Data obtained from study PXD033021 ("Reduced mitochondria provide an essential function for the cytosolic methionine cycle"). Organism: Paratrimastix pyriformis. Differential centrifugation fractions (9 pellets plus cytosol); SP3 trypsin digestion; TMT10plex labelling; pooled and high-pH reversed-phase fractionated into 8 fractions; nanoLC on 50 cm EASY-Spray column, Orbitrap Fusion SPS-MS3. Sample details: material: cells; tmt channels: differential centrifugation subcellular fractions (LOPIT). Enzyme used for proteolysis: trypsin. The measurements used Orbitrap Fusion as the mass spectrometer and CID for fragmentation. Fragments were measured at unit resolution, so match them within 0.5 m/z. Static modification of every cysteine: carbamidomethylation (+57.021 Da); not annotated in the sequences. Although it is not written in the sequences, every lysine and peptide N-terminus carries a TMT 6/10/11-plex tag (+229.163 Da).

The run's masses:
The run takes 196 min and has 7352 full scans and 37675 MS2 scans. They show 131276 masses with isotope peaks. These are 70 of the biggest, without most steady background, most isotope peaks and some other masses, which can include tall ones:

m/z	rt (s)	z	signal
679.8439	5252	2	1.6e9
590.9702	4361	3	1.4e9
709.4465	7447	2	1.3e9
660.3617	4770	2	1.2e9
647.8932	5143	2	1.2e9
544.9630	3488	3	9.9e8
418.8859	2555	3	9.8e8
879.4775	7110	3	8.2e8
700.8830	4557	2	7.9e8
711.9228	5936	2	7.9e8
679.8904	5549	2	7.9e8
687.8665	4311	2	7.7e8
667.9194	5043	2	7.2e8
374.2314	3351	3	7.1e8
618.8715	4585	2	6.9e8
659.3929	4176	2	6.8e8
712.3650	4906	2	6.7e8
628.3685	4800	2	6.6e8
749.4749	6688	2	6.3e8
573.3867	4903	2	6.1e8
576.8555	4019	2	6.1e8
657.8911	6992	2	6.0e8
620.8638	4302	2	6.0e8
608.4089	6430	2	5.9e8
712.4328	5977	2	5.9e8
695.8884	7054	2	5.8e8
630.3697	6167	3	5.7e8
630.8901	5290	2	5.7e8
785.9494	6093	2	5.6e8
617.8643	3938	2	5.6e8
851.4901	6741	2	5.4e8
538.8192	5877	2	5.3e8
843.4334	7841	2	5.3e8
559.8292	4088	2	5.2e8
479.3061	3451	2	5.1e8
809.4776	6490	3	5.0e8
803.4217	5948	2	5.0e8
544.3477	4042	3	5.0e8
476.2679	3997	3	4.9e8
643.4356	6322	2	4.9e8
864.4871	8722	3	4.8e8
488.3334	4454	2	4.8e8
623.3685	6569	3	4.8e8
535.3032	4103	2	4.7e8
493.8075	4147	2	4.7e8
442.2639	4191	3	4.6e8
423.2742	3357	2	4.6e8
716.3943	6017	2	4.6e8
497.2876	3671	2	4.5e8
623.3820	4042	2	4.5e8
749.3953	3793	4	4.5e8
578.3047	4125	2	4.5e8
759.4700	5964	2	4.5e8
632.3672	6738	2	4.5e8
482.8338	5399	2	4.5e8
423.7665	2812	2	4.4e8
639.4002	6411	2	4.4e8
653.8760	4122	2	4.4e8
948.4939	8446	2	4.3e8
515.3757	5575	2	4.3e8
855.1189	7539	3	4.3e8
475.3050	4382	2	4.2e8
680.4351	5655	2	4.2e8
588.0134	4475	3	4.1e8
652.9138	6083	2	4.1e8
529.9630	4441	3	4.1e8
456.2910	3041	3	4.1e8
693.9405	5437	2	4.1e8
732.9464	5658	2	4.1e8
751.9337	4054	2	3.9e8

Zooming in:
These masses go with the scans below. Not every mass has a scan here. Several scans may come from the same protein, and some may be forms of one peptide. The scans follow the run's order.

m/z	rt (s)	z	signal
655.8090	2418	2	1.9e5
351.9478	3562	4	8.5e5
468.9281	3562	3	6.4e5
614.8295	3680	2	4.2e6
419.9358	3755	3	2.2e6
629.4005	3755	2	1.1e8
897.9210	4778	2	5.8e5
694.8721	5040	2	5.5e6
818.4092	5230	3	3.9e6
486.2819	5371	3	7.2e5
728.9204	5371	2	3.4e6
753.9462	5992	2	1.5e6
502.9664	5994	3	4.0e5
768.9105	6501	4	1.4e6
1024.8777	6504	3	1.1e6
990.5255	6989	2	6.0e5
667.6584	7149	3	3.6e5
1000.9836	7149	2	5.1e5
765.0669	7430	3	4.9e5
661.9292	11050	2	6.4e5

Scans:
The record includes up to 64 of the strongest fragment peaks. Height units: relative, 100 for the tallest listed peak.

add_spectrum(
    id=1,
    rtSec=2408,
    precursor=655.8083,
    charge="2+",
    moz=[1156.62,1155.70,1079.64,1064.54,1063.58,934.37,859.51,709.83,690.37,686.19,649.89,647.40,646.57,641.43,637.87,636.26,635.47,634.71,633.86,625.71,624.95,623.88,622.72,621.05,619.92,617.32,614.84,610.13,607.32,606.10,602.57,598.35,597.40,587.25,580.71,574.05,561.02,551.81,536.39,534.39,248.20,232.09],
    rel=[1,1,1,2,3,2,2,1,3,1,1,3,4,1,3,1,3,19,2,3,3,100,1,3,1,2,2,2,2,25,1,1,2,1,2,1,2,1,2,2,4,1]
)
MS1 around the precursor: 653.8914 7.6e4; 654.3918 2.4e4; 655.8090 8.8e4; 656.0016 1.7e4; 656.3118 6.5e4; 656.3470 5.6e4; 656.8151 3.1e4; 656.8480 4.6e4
Interpreted peaks:
646.57	p-H2O++
621.05	b3+
690.37	y6+
What it could be:
1) M(ox)EDEVTEGR [0.90]
From: tRNA-splicing endonuclease positive effector (PAPYR_10549, A0ABQ8U5S2)

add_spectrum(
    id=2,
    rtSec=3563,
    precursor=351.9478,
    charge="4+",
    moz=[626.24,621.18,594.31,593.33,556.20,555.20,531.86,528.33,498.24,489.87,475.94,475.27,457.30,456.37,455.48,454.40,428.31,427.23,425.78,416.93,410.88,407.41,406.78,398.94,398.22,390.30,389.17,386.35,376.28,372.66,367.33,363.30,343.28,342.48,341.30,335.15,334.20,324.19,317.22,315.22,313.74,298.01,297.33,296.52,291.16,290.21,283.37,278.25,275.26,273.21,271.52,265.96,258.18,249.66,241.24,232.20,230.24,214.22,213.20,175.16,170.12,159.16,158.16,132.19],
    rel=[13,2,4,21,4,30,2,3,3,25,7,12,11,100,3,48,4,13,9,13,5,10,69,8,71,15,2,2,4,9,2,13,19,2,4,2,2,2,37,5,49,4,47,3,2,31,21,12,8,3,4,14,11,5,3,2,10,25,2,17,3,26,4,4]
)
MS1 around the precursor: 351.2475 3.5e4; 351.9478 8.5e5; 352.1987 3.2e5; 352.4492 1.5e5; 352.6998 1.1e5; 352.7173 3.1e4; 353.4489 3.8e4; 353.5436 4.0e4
Interpreted peaks:
456.37	b2+
406.78	y7++
313.74	y6++
454.40	b6++
297.33	b3++
317.22	y8+++
290.21	y2+
555.20	y5+
159.16	immonium W
214.22	y3++
489.87	b7++
593.33	b3+
343.28	b1+
175.16	y1+
390.30	b4++
427.23	y3+
416.93	b5-H2O++
626.24	y6+
278.25	y5++
475.27	y8++
457.30	b2+ 13C
425.78	b5++
249.66	y4++
315.22	a1+
594.31	b3+ 13C
158.16	y1-NH3+
556.20	y5+ 13C
498.24	y4+
What it could be:
1) LLHWAGAHDR [0.99]
From: tRNA-splicing endonuclease positive effector (PAPYR_10549, A0ABQ8U5S2)

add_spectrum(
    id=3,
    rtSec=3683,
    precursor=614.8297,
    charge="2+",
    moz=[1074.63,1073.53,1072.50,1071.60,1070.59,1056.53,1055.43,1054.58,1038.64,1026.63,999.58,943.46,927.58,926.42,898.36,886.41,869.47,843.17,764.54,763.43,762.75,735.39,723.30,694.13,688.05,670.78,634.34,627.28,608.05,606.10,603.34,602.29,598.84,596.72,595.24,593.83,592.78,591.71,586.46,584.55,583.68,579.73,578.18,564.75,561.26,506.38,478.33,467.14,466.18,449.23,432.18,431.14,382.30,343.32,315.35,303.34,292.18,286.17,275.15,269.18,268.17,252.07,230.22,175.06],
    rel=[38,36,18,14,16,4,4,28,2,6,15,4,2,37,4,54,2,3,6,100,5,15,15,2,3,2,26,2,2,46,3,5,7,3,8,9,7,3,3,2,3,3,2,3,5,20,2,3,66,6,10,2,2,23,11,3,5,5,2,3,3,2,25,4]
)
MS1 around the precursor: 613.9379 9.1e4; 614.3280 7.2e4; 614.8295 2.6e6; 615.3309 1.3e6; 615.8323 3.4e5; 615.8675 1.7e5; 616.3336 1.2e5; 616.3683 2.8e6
Interpreted peaks:
763.43	b4+
466.18	y3+
886.41	y6+
606.10	p-H2O++
926.42	b5+
1054.58	b6+
634.34	b3+
343.32	b1+
506.38	b2+
735.39	a4+
723.30	y5+
315.35	a1+
595.24	y4+
449.23	y3-NH3+
764.54	b4+ 13C
286.17	y2-NH3+
1055.43	b6+ 13C
175.06	y1+
467.14	y3+ 13C
478.33	a2+
927.58	b5+ 13C
578.18	y4-NH3+
What it could be:
1) LYQEYQR [0.99]
From: tRNA-splicing endonuclease positive effector (PAPYR_10549, A0ABQ8U5S2)

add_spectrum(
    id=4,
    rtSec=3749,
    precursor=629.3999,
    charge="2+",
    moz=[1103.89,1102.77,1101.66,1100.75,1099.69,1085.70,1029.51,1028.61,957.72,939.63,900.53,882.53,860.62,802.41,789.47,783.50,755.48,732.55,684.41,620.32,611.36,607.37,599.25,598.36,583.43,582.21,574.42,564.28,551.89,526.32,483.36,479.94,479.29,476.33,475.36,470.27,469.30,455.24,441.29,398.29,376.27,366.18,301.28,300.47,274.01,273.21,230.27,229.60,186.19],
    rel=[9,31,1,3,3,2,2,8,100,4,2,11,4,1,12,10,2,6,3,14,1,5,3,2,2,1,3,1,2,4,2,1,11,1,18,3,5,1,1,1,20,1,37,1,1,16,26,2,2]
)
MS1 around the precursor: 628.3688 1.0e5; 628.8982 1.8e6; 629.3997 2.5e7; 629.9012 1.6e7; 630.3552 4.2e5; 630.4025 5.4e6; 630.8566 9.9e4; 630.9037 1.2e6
Interpreted peaks:
957.72	y8+
301.28	b1+
376.27	y1+
475.36	y2+
273.21	a1+
620.32	p-H2O++
789.47	y6+
479.29	y8++
882.53	b8+
783.50	b7+
732.55	y5+
469.30	b3+
860.62	y7+
526.32	b4+
939.63	y8-H2O+
684.41	b6+
574.42	y3+
755.48	a7+
398.29	b2+
441.29	a3+
476.33	y2+ 13C
What it could be:
1) APAGTGVVK [0.99]
From: Citrate lyase alpha chain (PAPYR_9652, A0ABQ8U7X2)

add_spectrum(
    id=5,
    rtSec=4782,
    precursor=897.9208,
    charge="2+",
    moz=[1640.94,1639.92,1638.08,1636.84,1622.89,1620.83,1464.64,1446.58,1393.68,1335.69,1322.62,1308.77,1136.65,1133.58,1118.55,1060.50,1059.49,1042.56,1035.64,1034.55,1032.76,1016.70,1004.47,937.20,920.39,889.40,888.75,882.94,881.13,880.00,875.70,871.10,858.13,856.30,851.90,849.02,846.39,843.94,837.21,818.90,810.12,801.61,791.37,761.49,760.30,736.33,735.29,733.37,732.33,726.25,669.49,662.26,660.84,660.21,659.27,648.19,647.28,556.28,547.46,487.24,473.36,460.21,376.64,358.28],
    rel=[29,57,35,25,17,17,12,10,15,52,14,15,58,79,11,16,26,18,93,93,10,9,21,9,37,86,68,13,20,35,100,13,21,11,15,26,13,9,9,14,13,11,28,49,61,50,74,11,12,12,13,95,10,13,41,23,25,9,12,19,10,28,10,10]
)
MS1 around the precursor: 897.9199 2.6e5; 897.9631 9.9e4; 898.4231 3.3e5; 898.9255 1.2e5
Interpreted peaks:
875.70	y7+
662.26	b4+
889.40	p-H2O++
1133.58	y9+
1136.65	b8+
1335.69	y11+
659.27	y5+
920.39	b6+
791.37	b5+
460.21	b2+
1004.47	y8+
1620.83	b12+
1393.68	b10+
1322.62	b9+
660.21	y5+ 13C
547.46	b3+
1464.64	y12+
1118.55	b8-H2O+
1446.58	y12-H2O+
473.36	y4+
What it could be:
1) TESDEESQ(deam)WALNR [0.98]
From: Citrate lyase alpha chain (PAPYR_9652, A0ABQ8U7X2)

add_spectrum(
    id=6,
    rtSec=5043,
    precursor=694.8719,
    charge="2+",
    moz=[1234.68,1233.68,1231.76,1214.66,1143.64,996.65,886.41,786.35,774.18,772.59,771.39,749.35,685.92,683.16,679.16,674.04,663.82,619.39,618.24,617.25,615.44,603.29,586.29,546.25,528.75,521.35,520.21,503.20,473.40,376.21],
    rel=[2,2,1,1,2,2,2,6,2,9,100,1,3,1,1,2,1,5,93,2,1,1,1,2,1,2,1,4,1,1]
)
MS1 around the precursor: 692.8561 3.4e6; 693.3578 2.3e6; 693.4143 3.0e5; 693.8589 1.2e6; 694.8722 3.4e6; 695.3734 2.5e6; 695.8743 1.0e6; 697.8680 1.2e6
Interpreted peaks:
771.39	y7+
618.24	b4+
772.59	y7+ 13C
786.35	b6+
619.39	b4+ 13C
503.20	b3+
685.92	p-H2O++
996.65	b8+
886.41	y8+
What it could be:
1) GSEDPAPLFAR [0.99]
From: tRNA-splicing endonuclease positive effector (PAPYR_10549, A0ABQ8U5S2)

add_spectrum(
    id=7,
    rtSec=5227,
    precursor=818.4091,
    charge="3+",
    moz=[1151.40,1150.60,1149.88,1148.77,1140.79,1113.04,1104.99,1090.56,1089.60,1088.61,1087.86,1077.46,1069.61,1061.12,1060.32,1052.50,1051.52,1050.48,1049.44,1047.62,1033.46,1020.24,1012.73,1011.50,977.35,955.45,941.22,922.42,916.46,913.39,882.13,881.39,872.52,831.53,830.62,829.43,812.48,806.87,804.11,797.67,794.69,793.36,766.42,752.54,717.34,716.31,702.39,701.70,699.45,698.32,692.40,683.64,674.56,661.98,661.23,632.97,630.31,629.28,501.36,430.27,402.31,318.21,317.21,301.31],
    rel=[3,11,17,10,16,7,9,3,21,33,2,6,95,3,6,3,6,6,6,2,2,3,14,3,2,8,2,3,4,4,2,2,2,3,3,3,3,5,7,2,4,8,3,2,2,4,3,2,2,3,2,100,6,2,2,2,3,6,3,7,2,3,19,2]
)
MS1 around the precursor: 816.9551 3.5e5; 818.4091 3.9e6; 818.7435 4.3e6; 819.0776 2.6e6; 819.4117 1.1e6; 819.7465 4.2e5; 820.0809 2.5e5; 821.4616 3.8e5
Interpreted peaks:
683.64	y12++
1088.61	b9+
1089.60	b9+ 13C
317.21	y3+
1012.73	y19++
1104.99	b19++
793.36	y7+
430.27	b2+
629.28	b4+
716.31	b5+
916.46	b7+
922.42	y8+
1011.50	b17++
829.43	b6+
501.36	b3+
766.42	b13++
630.31	b4+ 13C
301.31	b1+
692.40	y6+
402.31	a2+
717.34	b5+ 13C
1033.46	y9-H2O+
What it could be:
1) AEAQSLSGDTGREETFLDAAR [0.99]
From: tRNA-splicing endonuclease positive effector (PAPYR_10549, A0ABQ8U5S2)

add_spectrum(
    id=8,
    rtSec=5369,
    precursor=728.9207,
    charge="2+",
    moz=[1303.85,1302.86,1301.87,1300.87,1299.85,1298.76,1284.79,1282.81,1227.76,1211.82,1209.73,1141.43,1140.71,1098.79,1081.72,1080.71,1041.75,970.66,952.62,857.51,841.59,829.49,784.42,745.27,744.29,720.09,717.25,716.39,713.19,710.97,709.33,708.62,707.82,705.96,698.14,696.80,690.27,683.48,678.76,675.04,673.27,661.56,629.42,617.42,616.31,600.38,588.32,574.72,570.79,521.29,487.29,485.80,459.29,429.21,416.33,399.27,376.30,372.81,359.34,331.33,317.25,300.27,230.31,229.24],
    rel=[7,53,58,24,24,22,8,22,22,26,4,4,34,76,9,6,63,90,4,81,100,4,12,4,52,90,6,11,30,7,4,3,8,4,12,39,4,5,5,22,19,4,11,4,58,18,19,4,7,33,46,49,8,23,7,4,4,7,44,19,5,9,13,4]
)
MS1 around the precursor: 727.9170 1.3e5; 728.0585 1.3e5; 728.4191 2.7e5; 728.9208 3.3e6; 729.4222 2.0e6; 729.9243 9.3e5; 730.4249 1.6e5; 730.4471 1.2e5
Interpreted peaks:
841.59	y9+
970.66	y10+
720.09	p-H2O++
857.51	b6+
1098.79	y11+
1041.75	b8+
616.31	b3+
744.29	b5+
485.80	y10++
487.29	y5+ or b2+
359.34	b1+
1140.71	b9+
713.19	y7+
1211.82	b10+
1282.81	b11+
588.32	a3+
331.33	a1+
673.27	b4+
600.38	y6+
784.42	y8+
716.39	a5+
1081.72	y11-NH3+
300.27	y3-NH3+
459.29	a2+
416.33	y4+
1080.71	y11-H2O+
317.25	y3+
617.42	b3+ 13C
745.27	b5+ 13C
399.27	y4-NH3+
229.24	y2-NH3+
829.49	a6+
What it could be:
1) EQEGALLAVAAR [0.99]
From: tRNA-splicing endonuclease positive effector (PAPYR_10549, A0ABQ8U5S2)

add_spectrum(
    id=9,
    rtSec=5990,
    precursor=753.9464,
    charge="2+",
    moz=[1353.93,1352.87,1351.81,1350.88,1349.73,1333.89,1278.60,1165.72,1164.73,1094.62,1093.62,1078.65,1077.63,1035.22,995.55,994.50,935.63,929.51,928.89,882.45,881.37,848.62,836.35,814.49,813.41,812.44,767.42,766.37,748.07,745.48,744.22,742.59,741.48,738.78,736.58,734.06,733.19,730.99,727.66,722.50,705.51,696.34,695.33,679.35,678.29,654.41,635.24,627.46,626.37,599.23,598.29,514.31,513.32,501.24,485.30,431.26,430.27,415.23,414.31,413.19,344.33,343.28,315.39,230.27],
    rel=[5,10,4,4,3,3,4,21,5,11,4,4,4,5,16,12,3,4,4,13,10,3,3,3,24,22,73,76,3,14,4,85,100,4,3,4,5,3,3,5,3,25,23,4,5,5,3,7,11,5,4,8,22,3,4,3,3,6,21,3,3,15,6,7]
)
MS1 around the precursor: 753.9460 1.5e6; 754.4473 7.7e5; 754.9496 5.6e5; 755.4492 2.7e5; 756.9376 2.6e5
Interpreted peaks:
741.48	b5+
766.37	y8+
695.33	y7+
812.44	b6+
513.32	b3+
414.31	b2+
343.28	b1+
994.50	y10+
626.37	b4+
881.37	y9+
514.31	b3+ 13C
415.23	b2+ 13C
678.29	y7-NH3+
1164.73	y12+
598.29	y6+
1093.62	y11+
485.30	a3+
1077.63	b9+
413.19	y4-NH3+
430.27	y4+
501.24	y5+
What it could be:
1) LAVLDAPPAPSAR [0.99]
From: tRNA-splicing endonuclease positive effector (PAPYR_10549, A0ABQ8U5S2)

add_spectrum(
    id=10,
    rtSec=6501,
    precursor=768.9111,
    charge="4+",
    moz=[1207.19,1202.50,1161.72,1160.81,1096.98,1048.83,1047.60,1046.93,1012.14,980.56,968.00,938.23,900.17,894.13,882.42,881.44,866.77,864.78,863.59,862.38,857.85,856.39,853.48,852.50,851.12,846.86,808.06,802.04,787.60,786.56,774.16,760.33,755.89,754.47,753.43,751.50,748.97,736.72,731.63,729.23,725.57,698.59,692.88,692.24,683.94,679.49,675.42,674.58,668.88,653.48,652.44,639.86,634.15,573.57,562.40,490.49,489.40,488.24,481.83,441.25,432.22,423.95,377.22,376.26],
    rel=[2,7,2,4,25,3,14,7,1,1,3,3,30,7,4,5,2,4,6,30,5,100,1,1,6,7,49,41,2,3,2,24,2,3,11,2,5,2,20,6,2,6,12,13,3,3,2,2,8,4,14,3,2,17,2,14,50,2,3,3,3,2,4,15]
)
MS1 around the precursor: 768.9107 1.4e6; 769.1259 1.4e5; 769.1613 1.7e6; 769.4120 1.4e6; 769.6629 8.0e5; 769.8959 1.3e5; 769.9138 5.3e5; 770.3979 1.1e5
Interpreted peaks:
489.40	y2+
1096.98	b16++
760.33	a5+
573.57	b6++
376.26	y1+
652.44	y3+
490.49	y2+ 13C
753.43	y4+
1046.93	b15++
851.12	b11++
881.44	y5+
653.48	y3+ 13C
1160.81	b17++
754.47	y4+ 13C
786.56	b10++
968.00	b13++
679.49	b8++
441.25	y5++
562.40	b3+
What it could be:
1) GFQPEKPDVDESM(ox)SAVQTYLK [0.99]
From: Citrate lyase alpha chain (PAPYR_9652, A0ABQ8U7X2)

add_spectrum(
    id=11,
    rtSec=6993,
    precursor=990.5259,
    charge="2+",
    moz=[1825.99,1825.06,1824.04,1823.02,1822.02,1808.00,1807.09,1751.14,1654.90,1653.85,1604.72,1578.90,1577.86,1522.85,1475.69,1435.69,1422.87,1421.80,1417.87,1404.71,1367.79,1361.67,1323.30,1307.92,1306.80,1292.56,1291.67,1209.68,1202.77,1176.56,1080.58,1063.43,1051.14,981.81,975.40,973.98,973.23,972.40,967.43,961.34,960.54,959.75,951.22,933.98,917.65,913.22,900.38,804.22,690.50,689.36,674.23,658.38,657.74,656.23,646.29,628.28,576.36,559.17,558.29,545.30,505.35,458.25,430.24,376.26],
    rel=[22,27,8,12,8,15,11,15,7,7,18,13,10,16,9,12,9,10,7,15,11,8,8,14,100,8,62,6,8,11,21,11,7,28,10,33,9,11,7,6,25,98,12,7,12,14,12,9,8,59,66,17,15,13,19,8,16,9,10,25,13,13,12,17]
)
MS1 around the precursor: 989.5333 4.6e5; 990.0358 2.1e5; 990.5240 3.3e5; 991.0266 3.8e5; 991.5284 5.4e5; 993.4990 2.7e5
Interpreted peaks:
1306.80	y9+
674.23	b4+
1291.67	b9+
689.36	y4+
981.81	p-H2O++
545.30	b3+
1080.58	y7+
646.29	a4+
1604.72	b12+
376.26	y1+
576.36	y3+
1522.85	y11+
1404.71	b10+
1307.92	y9+ 13C
505.35	y2+
458.25	b2+
656.23	b4-H2O+
1435.69	y10+
917.65	y6+
430.24	a2+
900.38	b6+
1063.43	b7+
1176.56	b8+
558.29	y3-H2O+
1475.69	b11+
690.50	y4+ 13C
1292.56	b9+ 13C
1417.87	y10-H2O+
1653.85	y12+
1654.90	y12+ 13C
1209.68	y8+
What it could be:
1) PMSEPEYLDLAEK [0.99]
From: tRNA-splicing endonuclease positive effector (PAPYR_10549, A0ABQ8U5S2)

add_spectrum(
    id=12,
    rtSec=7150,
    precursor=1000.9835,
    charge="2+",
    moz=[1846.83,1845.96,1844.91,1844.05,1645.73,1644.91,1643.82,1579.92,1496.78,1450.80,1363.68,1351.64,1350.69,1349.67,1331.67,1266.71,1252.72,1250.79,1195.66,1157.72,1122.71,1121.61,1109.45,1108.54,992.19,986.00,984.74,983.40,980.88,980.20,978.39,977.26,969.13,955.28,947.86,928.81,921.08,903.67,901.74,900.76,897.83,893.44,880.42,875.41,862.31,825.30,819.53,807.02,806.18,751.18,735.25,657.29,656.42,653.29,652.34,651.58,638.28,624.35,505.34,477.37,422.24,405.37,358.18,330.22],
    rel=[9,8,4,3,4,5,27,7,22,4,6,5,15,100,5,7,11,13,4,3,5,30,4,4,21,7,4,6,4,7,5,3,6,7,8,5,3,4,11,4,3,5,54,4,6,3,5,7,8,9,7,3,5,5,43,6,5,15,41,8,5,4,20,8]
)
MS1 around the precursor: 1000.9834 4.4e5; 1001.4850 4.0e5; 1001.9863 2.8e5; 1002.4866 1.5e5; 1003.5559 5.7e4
Interpreted peaks:
1349.67	y12+
880.42	y7+
652.34	b3+
505.34	b2+
1121.61	b8+
1643.82	y14+
1496.78	y13+
992.19	p-H2O++
358.18	b1+
1350.69	y12+ 13C
624.35	a3+
1250.79	b9+
1252.72	y11+
751.18	y6+
477.37	a2+
330.22	a1+
1579.92	b12+
1363.68	b10+
862.31	y7-H2O+
422.24	y3+
893.44	b6+
638.28	y5+
653.29	b3+ 13C
1122.71	b8+ 13C
1331.67	y12-H2O+
978.39	y8-NH3+
1644.91	y14+ 13C
1450.80	b11+
875.41	b6-H2O+
1195.66	y10+
1108.54	y9+
What it could be:
1) QFFPGSIDELSECSR [0.99]
From: tRNA-splicing endonuclease positive effector (PAPYR_10549, A0ABQ8U5S2)

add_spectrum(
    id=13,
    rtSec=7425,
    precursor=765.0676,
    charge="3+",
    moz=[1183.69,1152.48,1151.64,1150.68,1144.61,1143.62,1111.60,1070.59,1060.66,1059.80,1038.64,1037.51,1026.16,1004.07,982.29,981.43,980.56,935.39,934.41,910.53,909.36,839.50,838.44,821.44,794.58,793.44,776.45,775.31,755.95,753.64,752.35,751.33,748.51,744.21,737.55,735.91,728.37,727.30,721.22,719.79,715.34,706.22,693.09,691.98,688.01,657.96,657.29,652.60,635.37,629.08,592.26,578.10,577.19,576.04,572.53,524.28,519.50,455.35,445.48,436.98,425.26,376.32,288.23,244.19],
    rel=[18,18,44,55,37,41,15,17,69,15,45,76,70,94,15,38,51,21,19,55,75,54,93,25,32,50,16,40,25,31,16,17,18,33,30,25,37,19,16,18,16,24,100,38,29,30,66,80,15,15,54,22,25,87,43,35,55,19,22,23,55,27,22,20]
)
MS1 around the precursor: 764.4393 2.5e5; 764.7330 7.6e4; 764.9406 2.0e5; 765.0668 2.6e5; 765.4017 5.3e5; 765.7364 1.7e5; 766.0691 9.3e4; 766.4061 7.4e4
Interpreted peaks:
693.09	b10++
838.44	y7+
652.60	y5+
1037.51	b7+
657.29	b9++
1150.68	b8+
425.26	y3+
839.50	y7+ 13C
980.56	y9+
793.44	b5+
1038.64	b7+ 13C
1151.64	b8+ 13C
572.53	y10++
1143.62	y10+
981.43	y9+ 13C
728.37	b11++
1144.61	y10+ 13C
524.28	y4+
821.44	b13++ or y7-NH3+
288.23	y2+
935.39	b15++
455.35	y8++
751.33	y13++
635.37	y5-NH3+
629.08	y11++
What it could be:
1) AFEESPFLYAAADQVHLR [0.99]
From: tRNA-splicing endonuclease positive effector (PAPYR_10549, A0ABQ8U5S2)

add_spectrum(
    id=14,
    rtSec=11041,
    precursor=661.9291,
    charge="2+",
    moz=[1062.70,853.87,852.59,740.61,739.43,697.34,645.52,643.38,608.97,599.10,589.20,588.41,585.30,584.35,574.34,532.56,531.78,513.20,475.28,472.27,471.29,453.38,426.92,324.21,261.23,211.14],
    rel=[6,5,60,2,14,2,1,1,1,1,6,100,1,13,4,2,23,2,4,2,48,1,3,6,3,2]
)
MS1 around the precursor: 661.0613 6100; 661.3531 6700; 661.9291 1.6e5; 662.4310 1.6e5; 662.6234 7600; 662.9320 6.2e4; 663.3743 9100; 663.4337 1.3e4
Interpreted peaks:
852.59	b6+
471.29	y4+
739.43	b5+
584.35	y5+
1062.70	b8+
261.23	y2+
740.61	b5+ 13C
472.27	y4+ 13C
585.30	y5+ 13C
What it could be:
1) SPVLLLPLIE [0.99]
From: Citrate lyase alpha chain (PAPYR_9652, A0ABQ8U7X2)

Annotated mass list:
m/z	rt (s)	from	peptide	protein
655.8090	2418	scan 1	M(ox)EDEVTEGR	tRNA-splicing endonuclease positive effector (A0ABQ8U5S2)
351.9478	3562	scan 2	LLHWAGAHDR	tRNA-splicing endonuclease positive effector (A0ABQ8U5S2)
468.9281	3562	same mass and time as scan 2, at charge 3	LLHWAGAHDR	tRNA-splicing endonuclease positive effector (A0ABQ8U5S2)
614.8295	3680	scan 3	LYQEYQR	tRNA-splicing endonuclease positive effector (A0ABQ8U5S2)
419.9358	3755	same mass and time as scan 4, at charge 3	APAGTGVVK	Citrate lyase alpha chain (A0ABQ8U7X2)
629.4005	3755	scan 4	APAGTGVVK	Citrate lyase alpha chain (A0ABQ8U7X2)
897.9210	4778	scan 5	TESDEESQ(deam)WALNR	Citrate lyase alpha chain (A0ABQ8U7X2)
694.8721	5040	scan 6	GSEDPAPLFAR	tRNA-splicing endonuclease positive effector (A0ABQ8U5S2)
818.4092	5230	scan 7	AEAQSLSGDTGREETFLDAAR	tRNA-splicing endonuclease positive effector (A0ABQ8U5S2)
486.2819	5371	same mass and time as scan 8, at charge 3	EQEGALLAVAAR	tRNA-splicing endonuclease positive effector (A0ABQ8U5S2)
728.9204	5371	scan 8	EQEGALLAVAAR	tRNA-splicing endonuclease positive effector (A0ABQ8U5S2)
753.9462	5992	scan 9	LAVLDAPPAPSAR	tRNA-splicing endonuclease positive effector (A0ABQ8U5S2)
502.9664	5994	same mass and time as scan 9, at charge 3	LAVLDAPPAPSAR	tRNA-splicing endonuclease positive effector (A0ABQ8U5S2)
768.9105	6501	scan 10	GFQPEKPDVDESM(ox)SAVQTYLK	Citrate lyase alpha chain (A0ABQ8U7X2)
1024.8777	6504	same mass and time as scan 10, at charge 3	GFQPEKPDVDESM(ox)SAVQTYLK	Citrate lyase alpha chain (A0ABQ8U7X2)
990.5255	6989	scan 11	PMSEPEYLDLAEK	tRNA-splicing endonuclease positive effector (A0ABQ8U5S2)
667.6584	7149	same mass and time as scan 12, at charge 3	QFFPGSIDELSECSR	tRNA-splicing endonuclease positive effector (A0ABQ8U5S2)
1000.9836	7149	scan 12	QFFPGSIDELSECSR	tRNA-splicing endonuclease positive effector (A0ABQ8U5S2)
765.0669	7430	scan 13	AFEESPFLYAAADQVHLR	tRNA-splicing endonuclease positive effector (A0ABQ8U5S2)
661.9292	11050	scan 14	SPVLLLPLIE	Citrate lyase alpha chain (A0ABQ8U7X2)

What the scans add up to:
- Scans 1, 2, 3, 6, 7, 8, 9, 11, 12 and 13: 10 peptides of tRNA-splicing endonuclease positive effector (PAPYR_10549, A0ABQ8U5S2). These scans cover residues 1402-1410, 1453-1465, 1484-1490, 1682-1696, 1707-1717, 1937-1957, 2042-2051, 2061-2073, 2594-2605 and 2735-2752 of its 3214 residues.
- Scans 4, 5, 10 and 14: 4 peptides of Citrate lyase alpha chain (PAPYR_9652, A0ABQ8U7X2). These scans cover residues 815-824, 861-873 and 928-957 of its 1005 residues.